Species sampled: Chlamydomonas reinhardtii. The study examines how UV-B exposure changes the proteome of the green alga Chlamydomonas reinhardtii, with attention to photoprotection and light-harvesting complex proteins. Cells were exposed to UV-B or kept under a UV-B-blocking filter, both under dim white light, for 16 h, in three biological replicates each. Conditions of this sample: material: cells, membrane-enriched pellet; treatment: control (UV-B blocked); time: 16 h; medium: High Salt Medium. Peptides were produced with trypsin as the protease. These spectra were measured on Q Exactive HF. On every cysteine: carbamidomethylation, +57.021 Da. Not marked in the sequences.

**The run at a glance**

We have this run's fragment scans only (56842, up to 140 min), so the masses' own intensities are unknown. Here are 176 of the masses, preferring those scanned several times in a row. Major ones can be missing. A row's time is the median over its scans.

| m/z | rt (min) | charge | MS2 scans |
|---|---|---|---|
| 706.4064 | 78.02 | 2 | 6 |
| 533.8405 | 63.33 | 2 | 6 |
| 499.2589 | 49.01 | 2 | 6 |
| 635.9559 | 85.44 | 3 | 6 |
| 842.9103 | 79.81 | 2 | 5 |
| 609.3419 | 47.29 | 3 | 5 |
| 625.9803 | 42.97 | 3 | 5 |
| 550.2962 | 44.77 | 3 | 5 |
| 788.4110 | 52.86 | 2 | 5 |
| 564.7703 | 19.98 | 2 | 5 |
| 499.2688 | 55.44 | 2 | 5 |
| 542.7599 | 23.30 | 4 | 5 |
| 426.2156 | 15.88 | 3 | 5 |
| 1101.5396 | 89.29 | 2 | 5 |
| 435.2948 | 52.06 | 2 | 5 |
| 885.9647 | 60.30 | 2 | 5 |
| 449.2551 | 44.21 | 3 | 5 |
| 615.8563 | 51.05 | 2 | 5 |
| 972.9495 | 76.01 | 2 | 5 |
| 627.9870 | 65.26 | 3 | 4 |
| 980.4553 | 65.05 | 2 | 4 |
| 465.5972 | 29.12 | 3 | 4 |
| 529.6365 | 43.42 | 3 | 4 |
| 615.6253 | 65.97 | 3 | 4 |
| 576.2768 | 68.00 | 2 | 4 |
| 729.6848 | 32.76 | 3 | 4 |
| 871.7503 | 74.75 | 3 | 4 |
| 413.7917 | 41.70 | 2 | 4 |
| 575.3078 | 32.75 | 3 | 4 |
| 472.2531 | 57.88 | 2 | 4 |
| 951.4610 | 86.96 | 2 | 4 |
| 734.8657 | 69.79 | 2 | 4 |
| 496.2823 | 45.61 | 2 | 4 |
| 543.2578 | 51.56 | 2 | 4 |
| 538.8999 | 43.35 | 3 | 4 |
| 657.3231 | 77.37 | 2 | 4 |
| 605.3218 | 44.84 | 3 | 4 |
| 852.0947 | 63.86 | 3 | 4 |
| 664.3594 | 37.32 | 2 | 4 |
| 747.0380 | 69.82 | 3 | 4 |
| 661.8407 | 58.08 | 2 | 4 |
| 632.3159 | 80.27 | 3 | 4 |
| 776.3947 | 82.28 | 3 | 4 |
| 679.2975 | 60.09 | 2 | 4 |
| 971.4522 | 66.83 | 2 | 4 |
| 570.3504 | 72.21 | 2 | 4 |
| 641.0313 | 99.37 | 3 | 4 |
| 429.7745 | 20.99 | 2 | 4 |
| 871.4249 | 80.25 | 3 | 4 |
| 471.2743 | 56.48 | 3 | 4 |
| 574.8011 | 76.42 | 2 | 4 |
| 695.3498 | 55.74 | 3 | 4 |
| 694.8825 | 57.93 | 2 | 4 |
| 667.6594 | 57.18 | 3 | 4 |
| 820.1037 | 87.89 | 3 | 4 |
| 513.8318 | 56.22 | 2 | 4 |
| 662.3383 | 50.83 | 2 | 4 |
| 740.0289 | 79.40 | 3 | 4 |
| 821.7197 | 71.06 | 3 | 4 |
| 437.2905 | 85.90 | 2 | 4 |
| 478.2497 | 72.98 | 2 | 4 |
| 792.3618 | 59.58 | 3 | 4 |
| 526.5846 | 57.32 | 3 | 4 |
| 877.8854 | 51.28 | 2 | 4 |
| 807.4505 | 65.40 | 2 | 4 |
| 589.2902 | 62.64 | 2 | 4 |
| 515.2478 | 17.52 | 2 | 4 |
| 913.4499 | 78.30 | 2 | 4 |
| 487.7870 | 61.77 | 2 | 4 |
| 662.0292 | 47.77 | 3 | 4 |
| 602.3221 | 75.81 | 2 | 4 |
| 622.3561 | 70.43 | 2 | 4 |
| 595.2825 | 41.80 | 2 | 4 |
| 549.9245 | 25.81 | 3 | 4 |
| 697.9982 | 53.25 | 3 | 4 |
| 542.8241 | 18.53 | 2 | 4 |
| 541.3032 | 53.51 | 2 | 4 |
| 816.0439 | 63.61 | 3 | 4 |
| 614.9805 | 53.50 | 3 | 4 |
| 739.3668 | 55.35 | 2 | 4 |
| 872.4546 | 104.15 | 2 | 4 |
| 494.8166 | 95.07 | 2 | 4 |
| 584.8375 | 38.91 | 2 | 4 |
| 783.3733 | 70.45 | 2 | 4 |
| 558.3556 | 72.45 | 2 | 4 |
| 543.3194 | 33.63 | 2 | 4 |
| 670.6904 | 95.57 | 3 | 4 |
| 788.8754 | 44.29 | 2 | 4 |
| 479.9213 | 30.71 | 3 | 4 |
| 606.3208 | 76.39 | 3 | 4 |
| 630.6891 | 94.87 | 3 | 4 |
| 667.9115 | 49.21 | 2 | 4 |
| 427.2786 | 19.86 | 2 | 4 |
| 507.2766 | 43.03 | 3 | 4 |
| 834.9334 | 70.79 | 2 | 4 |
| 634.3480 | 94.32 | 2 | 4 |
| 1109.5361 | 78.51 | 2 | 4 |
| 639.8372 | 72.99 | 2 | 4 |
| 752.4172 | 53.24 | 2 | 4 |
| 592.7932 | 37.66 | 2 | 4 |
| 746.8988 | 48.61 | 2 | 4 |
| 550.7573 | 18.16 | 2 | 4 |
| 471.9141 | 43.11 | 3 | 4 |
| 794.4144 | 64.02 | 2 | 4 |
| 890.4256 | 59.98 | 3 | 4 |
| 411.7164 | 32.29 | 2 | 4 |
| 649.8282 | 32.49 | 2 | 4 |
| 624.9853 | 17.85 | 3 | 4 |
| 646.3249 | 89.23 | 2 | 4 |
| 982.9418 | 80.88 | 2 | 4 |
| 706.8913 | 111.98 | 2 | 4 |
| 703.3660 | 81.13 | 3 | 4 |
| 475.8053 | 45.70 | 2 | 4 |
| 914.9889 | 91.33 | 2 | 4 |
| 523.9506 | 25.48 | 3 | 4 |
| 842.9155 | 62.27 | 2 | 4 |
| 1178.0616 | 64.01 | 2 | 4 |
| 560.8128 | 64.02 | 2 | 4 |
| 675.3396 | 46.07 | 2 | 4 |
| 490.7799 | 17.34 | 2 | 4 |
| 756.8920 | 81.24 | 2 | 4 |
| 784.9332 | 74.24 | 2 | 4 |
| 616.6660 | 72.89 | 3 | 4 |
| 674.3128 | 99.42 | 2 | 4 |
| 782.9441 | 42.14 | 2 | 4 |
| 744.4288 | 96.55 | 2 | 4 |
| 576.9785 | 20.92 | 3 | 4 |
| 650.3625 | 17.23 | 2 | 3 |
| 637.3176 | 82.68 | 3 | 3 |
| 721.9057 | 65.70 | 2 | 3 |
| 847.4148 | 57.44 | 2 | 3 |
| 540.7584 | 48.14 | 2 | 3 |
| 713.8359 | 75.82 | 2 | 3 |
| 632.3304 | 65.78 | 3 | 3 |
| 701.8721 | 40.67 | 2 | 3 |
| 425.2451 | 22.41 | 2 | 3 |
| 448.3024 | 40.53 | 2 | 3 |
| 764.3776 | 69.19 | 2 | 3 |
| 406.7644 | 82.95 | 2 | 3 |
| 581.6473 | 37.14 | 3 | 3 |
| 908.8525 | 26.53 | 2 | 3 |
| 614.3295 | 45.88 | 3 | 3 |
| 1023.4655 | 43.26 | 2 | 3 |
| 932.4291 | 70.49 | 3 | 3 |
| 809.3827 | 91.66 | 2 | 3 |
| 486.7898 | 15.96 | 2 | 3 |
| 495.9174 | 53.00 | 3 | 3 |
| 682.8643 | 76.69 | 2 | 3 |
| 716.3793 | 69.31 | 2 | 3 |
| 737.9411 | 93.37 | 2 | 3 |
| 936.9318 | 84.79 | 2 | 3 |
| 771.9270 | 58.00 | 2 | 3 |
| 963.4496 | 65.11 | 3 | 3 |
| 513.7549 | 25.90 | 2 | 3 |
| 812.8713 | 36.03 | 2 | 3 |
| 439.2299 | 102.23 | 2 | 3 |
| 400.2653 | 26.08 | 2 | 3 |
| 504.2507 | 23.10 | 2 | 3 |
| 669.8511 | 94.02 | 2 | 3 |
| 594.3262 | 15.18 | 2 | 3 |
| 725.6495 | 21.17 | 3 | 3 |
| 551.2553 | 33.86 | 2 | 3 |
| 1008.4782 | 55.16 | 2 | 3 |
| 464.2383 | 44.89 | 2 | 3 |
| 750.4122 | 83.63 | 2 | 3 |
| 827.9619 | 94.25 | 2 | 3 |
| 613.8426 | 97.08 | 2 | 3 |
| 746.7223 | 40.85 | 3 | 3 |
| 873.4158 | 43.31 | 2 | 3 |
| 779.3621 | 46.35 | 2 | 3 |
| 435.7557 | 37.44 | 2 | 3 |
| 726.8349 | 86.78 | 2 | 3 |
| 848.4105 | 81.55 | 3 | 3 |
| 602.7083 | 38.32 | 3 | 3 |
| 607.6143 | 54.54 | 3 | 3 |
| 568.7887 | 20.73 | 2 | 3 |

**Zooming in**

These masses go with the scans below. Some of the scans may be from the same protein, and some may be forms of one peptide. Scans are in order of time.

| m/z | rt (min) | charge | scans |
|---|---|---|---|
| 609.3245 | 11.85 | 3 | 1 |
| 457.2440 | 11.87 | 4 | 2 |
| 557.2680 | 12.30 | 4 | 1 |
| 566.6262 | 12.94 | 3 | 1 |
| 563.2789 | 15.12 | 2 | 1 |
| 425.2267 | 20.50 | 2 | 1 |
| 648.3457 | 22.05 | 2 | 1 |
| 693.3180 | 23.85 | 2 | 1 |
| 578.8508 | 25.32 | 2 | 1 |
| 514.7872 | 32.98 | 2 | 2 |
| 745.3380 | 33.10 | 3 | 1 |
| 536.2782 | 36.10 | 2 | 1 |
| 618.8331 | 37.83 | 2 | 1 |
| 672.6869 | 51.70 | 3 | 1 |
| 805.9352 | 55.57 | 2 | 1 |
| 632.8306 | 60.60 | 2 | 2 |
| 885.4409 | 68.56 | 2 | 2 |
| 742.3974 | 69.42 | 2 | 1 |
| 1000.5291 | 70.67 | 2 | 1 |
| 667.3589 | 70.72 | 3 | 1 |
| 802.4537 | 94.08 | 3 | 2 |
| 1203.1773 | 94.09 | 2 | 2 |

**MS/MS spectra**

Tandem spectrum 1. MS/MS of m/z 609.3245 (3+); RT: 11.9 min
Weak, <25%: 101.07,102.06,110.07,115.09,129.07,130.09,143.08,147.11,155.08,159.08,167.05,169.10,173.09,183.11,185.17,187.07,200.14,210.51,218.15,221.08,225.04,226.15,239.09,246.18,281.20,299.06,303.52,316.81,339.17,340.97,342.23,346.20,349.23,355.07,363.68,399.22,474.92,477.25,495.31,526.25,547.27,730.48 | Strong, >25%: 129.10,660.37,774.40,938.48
Fragment assignments:
m/z 147.11: y1
m/z 346.20: y3
m/z 660.37: y7
m/z 200.14: b2
m/z 363.68: b6++
m/z 477.25: b8++
m/z 129.10: y1-H2O
m/z 130.09: y1-NH3
m/z 183.11: b2-NH3
m/z 101.07: immonium Q
m/z 102.06: immonium E
m/z 110.07: immonium H
Best hit: KAHLM[Oxidation]EVQVNGGTVAQK
Estimated probability: 90%

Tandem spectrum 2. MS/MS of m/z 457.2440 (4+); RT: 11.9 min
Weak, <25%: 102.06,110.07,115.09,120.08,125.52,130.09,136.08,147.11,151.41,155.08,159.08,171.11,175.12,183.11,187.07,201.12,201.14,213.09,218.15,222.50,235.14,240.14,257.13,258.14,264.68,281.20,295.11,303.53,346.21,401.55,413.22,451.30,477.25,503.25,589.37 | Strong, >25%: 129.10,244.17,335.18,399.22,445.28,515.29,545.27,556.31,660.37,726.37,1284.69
The same neutral mass as scan 1, in a different charge state and at about the same time. Shared peaks include scan 1's b8++, y1, y3 and y7.
Fragment assignments:
m/z 147.11: y1
m/z 346.21: y3
m/z 445.28: y4
m/z 660.37: y7
m/z 726.37: b6
m/z 413.22: b7++
m/z 477.25: b8++
m/z 129.10: y1-H2O
m/z 130.09: y1-NH3
m/z 258.14: y2-NH3
m/z 183.11: b2-NH3
m/z 102.06: immonium E
m/z 110.07: immonium H
Best hit: KAHLM[Oxidation]EVQVNGGTVAQK
Estimated probability: 90%

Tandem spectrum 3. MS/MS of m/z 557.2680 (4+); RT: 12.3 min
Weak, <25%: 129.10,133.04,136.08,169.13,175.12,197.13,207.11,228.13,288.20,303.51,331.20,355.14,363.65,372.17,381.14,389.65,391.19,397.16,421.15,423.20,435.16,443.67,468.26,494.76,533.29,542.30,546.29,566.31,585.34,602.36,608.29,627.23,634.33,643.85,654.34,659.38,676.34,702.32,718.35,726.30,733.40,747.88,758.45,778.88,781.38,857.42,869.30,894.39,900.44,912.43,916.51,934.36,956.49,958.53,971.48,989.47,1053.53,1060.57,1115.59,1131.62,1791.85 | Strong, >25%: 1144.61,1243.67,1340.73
Fragment assignments:
m/z 175.12: y1
m/z 288.20: y2
m/z 546.29: y4
m/z 494.76: y8++
m/z 1144.61: y10
m/z 1243.67: y11
m/z 1340.73: y12
m/z 397.16: b3
m/z 726.30: b6
m/z 363.65: b6++
m/z 443.67: b7++
m/z 971.48: y8-NH3
m/z 355.14: b6-NH3++
m/z 869.30: b7-NH3
m/z 435.16: b7-NH3++
m/z 169.13: int(PV-CO)
m/z 197.13: int(PV)
m/z 228.13: int(GVA)
m/z 133.04: immonium C(cam)
Best hit: VCHTNNCPVGVASQREELR
Estimated probability: 99%

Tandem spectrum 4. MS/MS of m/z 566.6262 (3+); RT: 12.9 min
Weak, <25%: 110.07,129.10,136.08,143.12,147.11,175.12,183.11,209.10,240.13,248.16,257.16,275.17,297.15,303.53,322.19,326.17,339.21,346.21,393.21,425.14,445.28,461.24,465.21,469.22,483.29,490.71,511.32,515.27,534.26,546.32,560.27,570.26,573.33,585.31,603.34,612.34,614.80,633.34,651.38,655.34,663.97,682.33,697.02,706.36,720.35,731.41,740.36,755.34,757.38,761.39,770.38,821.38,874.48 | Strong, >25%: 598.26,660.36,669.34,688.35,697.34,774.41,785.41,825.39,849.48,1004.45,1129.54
Against scan 2, this peptide measures about 128.09 Da lighter. The peaks in common include scan 2's y1, y3, y4 and y7. Moved by the same mass: scan 2's b6 to 598.26 (b5 here).
Fragment assignments:
m/z 147.11: y1
m/z 275.17: y2
m/z 346.21: y3
m/z 445.28: y4
m/z 546.32: y5
m/z 603.34: y6
m/z 660.36: y7
m/z 774.41: y8
m/z 209.10: b2
m/z 322.19: b3
m/z 469.22: b4
m/z 598.26: b5
m/z 697.34: b6
m/z 825.39: b7
m/z 129.10: y1-H2O
m/z 257.16: y2-H2O
m/z 757.38: y8-NH3
m/z 633.34: b6-CH4SO
m/z 761.39: b7-CH4SO
m/z 669.34: a6
m/z 110.07: immonium H
Best hit: AHLM[Oxidation]EVQVNGGTVAQK
Estimated probability: 99%

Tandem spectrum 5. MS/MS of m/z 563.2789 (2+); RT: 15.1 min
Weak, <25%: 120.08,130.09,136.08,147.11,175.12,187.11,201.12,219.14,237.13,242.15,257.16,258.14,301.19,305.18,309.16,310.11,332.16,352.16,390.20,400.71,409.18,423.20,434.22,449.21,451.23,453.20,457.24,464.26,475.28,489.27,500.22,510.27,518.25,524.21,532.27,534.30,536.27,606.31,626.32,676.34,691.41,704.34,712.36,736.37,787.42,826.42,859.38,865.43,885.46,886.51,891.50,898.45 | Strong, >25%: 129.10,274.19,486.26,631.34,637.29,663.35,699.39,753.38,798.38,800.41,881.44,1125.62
Fragment assignments:
m/z 147.11: y1
m/z 390.20: y3
m/z 489.27: y4
m/z 626.32: y5
m/z 798.38: y7
m/z 637.29: b6
m/z 736.37: b7
m/z 129.10: y1-H2O
m/z 130.09: y1-NH3
m/z 257.16: y2-H2O
m/z 258.14: y2-NH3
m/z 187.11: a2
Best hit: [Formyl]-SVLGDHVDQK
Estimated probability: 80%

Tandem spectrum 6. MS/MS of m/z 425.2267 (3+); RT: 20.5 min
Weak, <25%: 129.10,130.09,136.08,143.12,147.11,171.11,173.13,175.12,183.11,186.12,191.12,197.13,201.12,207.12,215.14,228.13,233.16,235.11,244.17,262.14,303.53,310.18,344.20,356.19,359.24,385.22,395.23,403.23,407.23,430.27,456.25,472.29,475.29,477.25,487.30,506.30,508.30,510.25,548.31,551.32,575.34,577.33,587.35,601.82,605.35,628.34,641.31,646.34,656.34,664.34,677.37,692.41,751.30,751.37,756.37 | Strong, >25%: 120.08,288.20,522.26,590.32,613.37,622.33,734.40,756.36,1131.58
Fragment assignments:
m/z 175.12: y1
m/z 359.24: y3
m/z 430.27: y4
m/z 487.30: y5
m/z 1131.58: y10
m/z 601.82: y11++
m/z 656.34: b6
m/z 628.34: a6
Best hit: AALRDEMGALAR
Estimated probability: 90%

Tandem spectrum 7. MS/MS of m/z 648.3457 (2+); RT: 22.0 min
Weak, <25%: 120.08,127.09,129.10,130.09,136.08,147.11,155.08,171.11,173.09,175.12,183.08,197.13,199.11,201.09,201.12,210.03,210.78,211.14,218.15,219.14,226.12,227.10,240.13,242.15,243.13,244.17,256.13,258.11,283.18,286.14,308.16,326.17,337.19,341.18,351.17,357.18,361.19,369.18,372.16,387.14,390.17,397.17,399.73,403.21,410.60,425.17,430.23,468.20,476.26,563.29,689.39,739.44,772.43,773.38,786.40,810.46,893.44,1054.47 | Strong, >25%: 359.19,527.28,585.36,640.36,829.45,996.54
Fragment assignments:
m/z 147.11: y1
m/z 359.19: y3
m/z 430.23: y4
m/z 527.28: y5
m/z 640.36: y6
m/z 739.44: y7
m/z 996.54: y10
m/z 201.09: b2
m/z 129.10: y1-H2O
m/z 130.09: y1-NH3
m/z 341.18: y3-H2O
m/z 183.08: b2-H2O
m/z 397.17: b4-H2O
m/z 173.09: a2
m/z 171.11: int(AV)
m/z 211.14: int(IP)
m/z 242.15: int(AAV)
m/z 258.11: int(DAA)
m/z 286.14: int(AVD)
m/z 357.18: int(AVDA)
Best hit: EAVDAAVIPAPDK
Estimated probability: 99%

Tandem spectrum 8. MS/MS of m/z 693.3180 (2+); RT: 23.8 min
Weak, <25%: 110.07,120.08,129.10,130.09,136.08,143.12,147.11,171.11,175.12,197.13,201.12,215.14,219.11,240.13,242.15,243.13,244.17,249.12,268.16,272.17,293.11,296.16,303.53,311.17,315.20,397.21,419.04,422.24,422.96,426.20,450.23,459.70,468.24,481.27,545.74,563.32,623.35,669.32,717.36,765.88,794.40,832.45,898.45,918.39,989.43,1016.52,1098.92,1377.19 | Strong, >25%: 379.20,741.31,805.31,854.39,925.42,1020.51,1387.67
Fragment assignments:
m/z 175.12: y1
m/z 805.31: y6
m/z 918.39: y7
m/z 459.70: y7++
m/z 989.43: y8
m/z 545.74: y9++
m/z 296.16: b3
m/z 397.21: b4
m/z 468.24: b5
m/z 741.31: y6-CH4SO
m/z 854.39: y7-CH4SO
m/z 379.20: b4-H2O
m/z 450.23: b5-H2O
m/z 563.32: b6-H2O
m/z 268.16: a3
m/z 242.15: int(ALG)
m/z 110.07: immonium H
Best hit: [Gln->pyro-Glu]-QALTALGCM[Oxidation]EHR
Estimated probability: 90%

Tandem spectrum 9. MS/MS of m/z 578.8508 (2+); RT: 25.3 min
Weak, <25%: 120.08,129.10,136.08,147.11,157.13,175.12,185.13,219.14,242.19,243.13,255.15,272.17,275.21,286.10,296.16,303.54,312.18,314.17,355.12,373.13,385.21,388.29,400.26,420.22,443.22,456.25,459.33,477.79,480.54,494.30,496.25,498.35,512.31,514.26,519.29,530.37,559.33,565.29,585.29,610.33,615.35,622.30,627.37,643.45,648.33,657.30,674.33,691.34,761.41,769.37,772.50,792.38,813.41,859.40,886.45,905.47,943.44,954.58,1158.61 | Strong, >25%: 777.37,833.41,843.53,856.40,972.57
Fragment assignments:
m/z 147.11: y1
m/z 275.21: y2
m/z 388.29: y3
m/z 459.33: y4
m/z 530.37: y5
m/z 643.45: y6
m/z 772.50: y7
m/z 843.53: y8
m/z 972.57: y9
m/z 185.13: b2
m/z 314.17: b3
m/z 385.21: b4
m/z 514.26: b5
m/z 129.10: y1-H2O
m/z 477.79: y9-H2O++
m/z 296.16: b3-H2O
m/z 157.13: a2
Best hit: AIEAELAALKK
Estimated probability: 99%

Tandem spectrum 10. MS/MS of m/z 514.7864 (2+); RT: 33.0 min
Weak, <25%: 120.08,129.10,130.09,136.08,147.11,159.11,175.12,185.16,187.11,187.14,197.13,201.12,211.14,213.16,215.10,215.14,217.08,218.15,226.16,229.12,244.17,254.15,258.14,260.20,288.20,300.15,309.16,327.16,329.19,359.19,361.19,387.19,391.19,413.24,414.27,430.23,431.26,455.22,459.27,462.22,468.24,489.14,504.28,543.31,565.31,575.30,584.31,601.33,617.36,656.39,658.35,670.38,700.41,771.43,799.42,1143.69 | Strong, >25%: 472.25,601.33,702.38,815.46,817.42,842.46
Fragment assignments:
m/z 147.11: y1
m/z 244.17: y2
m/z 359.19: y3
m/z 430.23: y4
m/z 543.31: y5
m/z 656.39: y6
m/z 771.43: y7
m/z 842.46: y8
m/z 187.11: b2
m/z 258.14: b3
m/z 670.38: b7
m/z 129.10: y1-H2O
m/z 130.09: y1-NH3
m/z 226.16: y2-H2O
m/z 468.24: b5-H2O
m/z 159.11: a2
m/z 300.15: int(ADL)
m/z 413.24: int(ADLL)
Best hit: SVADLLADPK
Estimated probability: 99%

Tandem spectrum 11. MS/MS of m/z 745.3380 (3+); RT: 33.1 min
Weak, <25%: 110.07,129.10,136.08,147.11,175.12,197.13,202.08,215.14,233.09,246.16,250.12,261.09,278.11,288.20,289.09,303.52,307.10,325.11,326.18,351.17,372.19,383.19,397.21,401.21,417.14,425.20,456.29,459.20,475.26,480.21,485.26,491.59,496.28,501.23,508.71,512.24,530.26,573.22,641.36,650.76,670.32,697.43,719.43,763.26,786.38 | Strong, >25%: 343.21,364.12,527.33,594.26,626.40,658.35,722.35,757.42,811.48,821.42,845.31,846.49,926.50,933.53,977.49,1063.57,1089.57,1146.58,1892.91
Fragment assignments:
m/z 147.11: y1
m/z 351.17: y3
m/z 480.21: y4
m/z 594.26: y5
m/z 722.35: y6
m/z 821.42: y7
m/z 278.11: b2
m/z 650.76: b10++
m/z 129.10: y1-H2O
m/z 530.26: y5-CH4SO
m/z 658.35: y6-CH4SO
m/z 757.42: y7-CH4SO
m/z 261.09: b2-NH3
m/z 250.12: a2
m/z 110.07: immonium H
m/z 136.08: immonium Y
Best hit: YNSSFHCFQEIVKNEGM[Oxidation]K
Estimated probability: 90%

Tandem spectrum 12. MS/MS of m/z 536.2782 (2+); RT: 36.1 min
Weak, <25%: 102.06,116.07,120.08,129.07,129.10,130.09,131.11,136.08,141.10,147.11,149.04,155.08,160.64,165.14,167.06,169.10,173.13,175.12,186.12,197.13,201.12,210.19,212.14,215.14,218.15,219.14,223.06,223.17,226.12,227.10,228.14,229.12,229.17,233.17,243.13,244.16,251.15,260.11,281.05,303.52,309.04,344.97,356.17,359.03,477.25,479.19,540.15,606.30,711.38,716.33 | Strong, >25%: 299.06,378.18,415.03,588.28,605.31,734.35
Fragment assignments:
m/z 147.11: y1
m/z 218.15: y2
m/z 378.18: y3
m/z 477.25: y4
m/z 605.31: y5
m/z 734.35: y6
m/z 129.10: y1-H2O
m/z 130.09: y1-NH3
m/z 201.12: y2-NH3
m/z 588.28: y5-NH3
m/z 716.33: y6-H2O
m/z 197.13: a2
m/z 102.06: immonium E
Best hit: [Gln->pyro-Glu]-QILEQVCAK
Estimated probability: 99%

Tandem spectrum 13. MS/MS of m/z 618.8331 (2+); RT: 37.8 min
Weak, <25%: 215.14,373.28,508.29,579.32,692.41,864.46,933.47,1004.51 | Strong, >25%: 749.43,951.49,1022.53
Fragment assignments:
m/z 508.29: y4
m/z 579.32: y5
m/z 692.41: y6
m/z 749.43: y7
m/z 864.46: y8
m/z 951.49: y9
m/z 1022.53: y10
m/z 215.14: b2
m/z 933.47: y9-H2O
m/z 1004.51: y10-H2O
Best hit: TIASDGIAGLYR
Estimated probability: 99%

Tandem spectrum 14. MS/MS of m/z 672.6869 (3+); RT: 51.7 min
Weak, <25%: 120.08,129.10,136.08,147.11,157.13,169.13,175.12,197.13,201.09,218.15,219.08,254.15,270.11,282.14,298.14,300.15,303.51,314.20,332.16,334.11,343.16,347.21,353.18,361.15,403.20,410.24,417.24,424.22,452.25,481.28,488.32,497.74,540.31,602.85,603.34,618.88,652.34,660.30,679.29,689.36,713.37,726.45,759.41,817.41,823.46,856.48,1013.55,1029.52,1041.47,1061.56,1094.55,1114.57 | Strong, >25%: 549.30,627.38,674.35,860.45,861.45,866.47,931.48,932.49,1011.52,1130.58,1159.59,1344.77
Fragment assignments:
m/z 147.11: y1
m/z 218.15: y2
m/z 417.24: y4
m/z 627.38: y6
m/z 314.20: y6++
m/z 726.45: y7
m/z 1013.55: y10
m/z 201.09: b2
m/z 300.15: b3
m/z 660.30: b7
m/z 129.10: y1-H2O
m/z 282.14: b3-H2O
m/z 353.18: b4-H2O
m/z 424.22: b5-H2O
m/z 120.08: immonium F
Best hit: EAVAAAM[Oxidation]PVFGTEVPLAQAK
Estimated probability: 90%
Probably co-isolated: AIM[Oxidation]ADLYPSFAK (2+), giving b3 332.16, b4 403.20, y4 452.25, y5 549.30

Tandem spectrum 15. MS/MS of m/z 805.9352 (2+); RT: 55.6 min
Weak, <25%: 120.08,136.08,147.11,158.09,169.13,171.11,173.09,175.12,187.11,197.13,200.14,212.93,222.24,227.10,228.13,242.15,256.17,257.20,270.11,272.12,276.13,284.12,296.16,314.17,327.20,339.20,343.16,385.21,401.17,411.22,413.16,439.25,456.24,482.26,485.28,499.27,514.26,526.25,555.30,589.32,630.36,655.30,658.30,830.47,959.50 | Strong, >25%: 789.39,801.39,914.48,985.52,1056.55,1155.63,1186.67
Fragment assignments:
m/z 147.11: y1
m/z 589.32: y5
m/z 801.39: y7
m/z 914.48: y8
m/z 985.52: y9
m/z 1056.55: y10
m/z 1155.63: y11
m/z 314.17: b3
m/z 385.21: b4
m/z 456.24: b5
m/z 296.16: b3-H2O
m/z 173.09: a2
m/z 171.11: int(AV)
m/z 242.15: int(AAV)
m/z 256.17: int(LAA)
m/z 284.12: int(PDA)
m/z 413.16: int(PDAE)
m/z 526.25: int(PDAEL)
m/z 655.30: int(PDAELE)
Best hit: AELAAVAALPDAELEK
Estimated probability: 99%

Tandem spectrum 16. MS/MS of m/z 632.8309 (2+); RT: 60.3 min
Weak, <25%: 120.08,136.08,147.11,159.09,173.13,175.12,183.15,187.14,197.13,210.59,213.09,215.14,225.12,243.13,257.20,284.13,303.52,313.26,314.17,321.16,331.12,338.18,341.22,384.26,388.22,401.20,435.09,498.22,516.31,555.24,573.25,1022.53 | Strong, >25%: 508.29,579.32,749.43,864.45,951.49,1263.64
Compared with scan 13, this peptide measures about 28.00 Da heavier. Shared peaks include that scan's y4, y5, y7, y8, y9 and y10. Shifted by that mass: scan 13's b2 to 243.13.
Fragment assignments:
m/z 175.12: y1
m/z 338.18: y2
m/z 508.29: y4
m/z 579.32: y5
m/z 749.43: y7
m/z 864.45: y8
m/z 951.49: y9
m/z 1022.53: y10
m/z 243.13: b2
m/z 314.17: b3
m/z 401.20: b4
m/z 573.25: b6
m/z 321.16: y2-NH3
m/z 225.12: b2-H2O
m/z 498.22: b5-H2O
m/z 555.24: b6-H2O
m/z 215.14: a2
m/z 331.12: int(ASDG)
m/z 136.08: immonium Y
Best hit: [Formyl]-TIASDGIAGLYR
Estimated probability: 90%

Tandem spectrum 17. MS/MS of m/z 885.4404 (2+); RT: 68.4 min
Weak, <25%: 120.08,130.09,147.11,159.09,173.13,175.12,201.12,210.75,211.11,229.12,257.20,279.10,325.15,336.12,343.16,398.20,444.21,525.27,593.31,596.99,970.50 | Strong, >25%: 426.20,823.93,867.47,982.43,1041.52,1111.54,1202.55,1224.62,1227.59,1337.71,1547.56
Fragment assignments:
m/z 147.11: y1
m/z 1041.52: y9
m/z 229.12: b2
m/z 343.16: b3
m/z 444.21: b4
m/z 130.09: y1-NH3
m/z 211.11: b2-H2O
m/z 325.15: b3-H2O
m/z 426.20: b4-H2O
m/z 525.27: b5-H2O
m/z 201.12: a2
m/z 159.09: immonium W
Best hit: [Formyl]-SLNTVWAEHLSEEVK
Estimated probability: 75%
Alternative assignments: S[Formyl]LNTVWAEHLSEEVK (5%)
The doubt is over which residue is modified.

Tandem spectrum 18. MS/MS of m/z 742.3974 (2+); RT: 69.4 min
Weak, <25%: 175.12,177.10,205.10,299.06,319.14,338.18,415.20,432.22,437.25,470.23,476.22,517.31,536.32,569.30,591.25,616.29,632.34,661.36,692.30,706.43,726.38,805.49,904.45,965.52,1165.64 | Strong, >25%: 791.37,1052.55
Fragment assignments:
m/z 175.12: y1
m/z 338.18: y2
m/z 437.25: y3
m/z 536.32: y4
m/z 706.43: y6
m/z 805.49: y7
m/z 965.52: y8
m/z 1052.55: y9
m/z 1165.64: y10
m/z 205.10: b2
m/z 319.14: b3
m/z 432.22: b4
m/z 415.20: b4-NH3
m/z 177.10: a2
Best hit: GFNISCVGIVVYR
Estimated probability: 90%

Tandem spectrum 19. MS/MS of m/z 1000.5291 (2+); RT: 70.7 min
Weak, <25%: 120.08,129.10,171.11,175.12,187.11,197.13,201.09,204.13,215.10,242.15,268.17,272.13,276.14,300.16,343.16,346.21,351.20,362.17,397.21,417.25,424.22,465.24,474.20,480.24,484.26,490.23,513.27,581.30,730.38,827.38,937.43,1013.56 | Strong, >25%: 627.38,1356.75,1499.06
Relative to scan 14, this peptide measures about 16.00 Da lighter. The peaks in common include that scan's b2, b3, y4, y6 and y10.
Fragment assignments:
m/z 346.21: y3
m/z 417.25: y4
m/z 627.38: y6
m/z 1013.56: y10
m/z 1356.75: y13
m/z 201.09: b2
m/z 300.16: b3
m/z 513.27: b6
m/z 129.10: y1-H2O
m/z 424.22: b5-H2O
m/z 171.11: int(AV)
m/z 197.13: int(PV)
m/z 242.15: int(AVA)
m/z 120.08: immonium F
Best hit: EAVAAAMPVFGTEVPLAQAK
Estimated probability: 90%

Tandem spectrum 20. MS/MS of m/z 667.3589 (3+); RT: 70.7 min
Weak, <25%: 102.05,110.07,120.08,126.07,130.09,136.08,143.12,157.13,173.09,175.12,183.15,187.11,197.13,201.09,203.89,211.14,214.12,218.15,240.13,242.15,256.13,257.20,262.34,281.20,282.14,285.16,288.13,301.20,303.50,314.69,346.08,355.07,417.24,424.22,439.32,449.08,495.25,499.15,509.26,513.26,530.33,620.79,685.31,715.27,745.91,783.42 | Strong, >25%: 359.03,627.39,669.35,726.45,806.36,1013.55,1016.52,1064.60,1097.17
The same neutral mass as scan 19, at another charge and at about the same time. The peaks in common include that scan's b2, b6, y4, y6 and y10.
Fragment assignments:
m/z 218.15: y2
m/z 417.24: y4
m/z 530.33: y5
m/z 627.39: y6
m/z 726.45: y7
m/z 1013.55: y10
m/z 201.09: b2
m/z 513.26: b6
m/z 130.09: y1-NH3
m/z 282.14: b3-H2O
m/z 424.22: b5-H2O
m/z 495.25: b6-H2O
m/z 102.05: a1
m/z 173.09: a2
m/z 214.12: int(AAA)
m/z 242.15: int(AVA)
m/z 120.08: immonium F
Best hit: EAVAAAMPVFGTEVPLAQAK
Estimated probability: 90%

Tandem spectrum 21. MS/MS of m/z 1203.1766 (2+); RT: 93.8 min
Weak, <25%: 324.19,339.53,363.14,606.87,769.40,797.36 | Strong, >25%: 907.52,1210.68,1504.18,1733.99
Fragment assignments:
m/z 1210.68: y14
m/z 1733.99: y19
m/z 769.40: b8
Best hit: LAPDGAFPLLVTPAGAGLTAAGPSLK
Estimated probability: 60%

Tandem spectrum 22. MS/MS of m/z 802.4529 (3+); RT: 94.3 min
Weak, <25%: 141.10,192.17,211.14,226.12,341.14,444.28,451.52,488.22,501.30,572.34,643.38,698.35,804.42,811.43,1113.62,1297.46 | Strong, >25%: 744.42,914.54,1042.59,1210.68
Fragment assignments:
m/z 444.28: y4
m/z 501.30: y5
m/z 572.34: y6
m/z 643.38: y7
m/z 744.42: y8
m/z 914.54: y10
m/z 1042.59: y12
m/z 1113.62: y13
m/z 1210.68: y14
m/z 211.14: int(PL)
m/z 226.12: int(PAG)
m/z 341.14: int(APDG)
m/z 488.22: int(PDGAF)
Best hit: LAPDGAFPLLVTPAGAGLTAAGPSLK
Estimated probability: 90%

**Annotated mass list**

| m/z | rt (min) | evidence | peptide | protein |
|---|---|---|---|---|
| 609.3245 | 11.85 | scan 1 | KAHLM[Oxidation]EVQVNGGTVAQK | Uncharacterized protein (A8ID84) |
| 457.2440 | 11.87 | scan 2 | KAHLM[Oxidation]EVQVNGGTVAQK | Uncharacterized protein (A8ID84) |
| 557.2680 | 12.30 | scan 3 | VCHTNNCPVGVASQREELR | glutamate synthase (ferredoxin) (A0A2K3D3L7) |
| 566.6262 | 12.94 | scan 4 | AHLM[Oxidation]EVQVNGGTVAQK | Uncharacterized protein (A8ID84) |
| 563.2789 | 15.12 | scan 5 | [Formyl]-SVLGDHVDQK (uncertain) | Alanine--tRNA ligase (A0A2K3E3Y9), if the peptide is right |
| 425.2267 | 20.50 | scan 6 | AALRDEMGALAR | Alanine--tRNA ligase (A0A2K3E3Y9) |
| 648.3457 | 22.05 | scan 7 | EAVDAAVIPAPDK | Alanine--tRNA ligase (A0A2K3E3Y9) |
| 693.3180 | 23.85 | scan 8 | [Gln->pyro-Glu]-QALTALGCM[Oxidation]EHR | glutamate synthase (ferredoxin) (A0A2K3D3L7) |
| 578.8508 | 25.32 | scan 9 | AIEAELAALKK | Uncharacterized protein (A8ID84) |
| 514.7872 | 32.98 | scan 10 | SVADLLADPK | Alanine--tRNA ligase (A0A2K3E3Y9) |
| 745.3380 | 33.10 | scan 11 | YNSSFHCFQEIVKNEGM[Oxidation]K | ABT |
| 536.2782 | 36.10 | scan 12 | [Gln->pyro-Glu]-QILEQVCAK | glutamate synthase (ferredoxin) (A0A2K3D3L7) |
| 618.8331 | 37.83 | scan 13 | TIASDGIAGLYR | ABT |
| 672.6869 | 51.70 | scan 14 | EAVAAAM[Oxidation]PVFGTEVPLAQAK | Alanine--tRNA ligase (A0A2K3E3Y9) |
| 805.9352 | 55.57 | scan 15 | AELAAVAALPDAELEK | Alanine--tRNA ligase (A0A2K3E3Y9) |
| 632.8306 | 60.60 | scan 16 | [Formyl]-TIASDGIAGLYR | ABT |
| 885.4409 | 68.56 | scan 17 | [Formyl]-SLNTVWAEHLSEEVK (uncertain) | Uncharacterized protein (A8ID84), if the peptide is right |
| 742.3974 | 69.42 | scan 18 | GFNISCVGIVVYR | ABT |
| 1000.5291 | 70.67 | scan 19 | EAVAAAMPVFGTEVPLAQAK | Alanine--tRNA ligase (A0A2K3E3Y9) |
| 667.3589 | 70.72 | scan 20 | EAVAAAMPVFGTEVPLAQAK | Alanine--tRNA ligase (A0A2K3E3Y9) |
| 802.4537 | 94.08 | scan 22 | LAPDGAFPLLVTPAGAGLTAAGPSLK | Alanine--tRNA ligase (A0A2K3E3Y9) |
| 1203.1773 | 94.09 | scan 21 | LAPDGAFPLLVTPAGAGLTAAGPSLK (uncertain) | Alanine--tRNA ligase (A0A2K3E3Y9), if the peptide is right |

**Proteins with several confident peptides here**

- Scans 1, 2, 4 and 9: 3 peptides of Uncharacterized protein (CHLRE_10g417700v5, A8ID84). These scans cover residues 143-153 and 175-191 of its 386 residues. Scan 17 may belong here too.
- Scans 3, 8 and 12: 3 peptides of glutamate synthase (ferredoxin) (CHLRE_12g514050v5, A0A2K3D3L7). These scans cover residues 123-134, 189-197 and 1249-1267 of its 1629 residues.
- Scans 6, 7, 10, 14, 15, 19, 20 and 22: 6 peptides of Alanine--tRNA ligase (CHLRE_02g143200v5, A0A2K3E3Y9). These scans cover residues 48-73, 864-883, 908-917, 978-993 and 1000-1024 of its 1164 residues. Scans 5 and 21 may belong here too.
- Scans 11, 13, 16 and 18: 3 peptides of ADP,ATP carrier protein (ABT, P27080). These scans cover residues 166-190 and 251-268 of its 308 residues.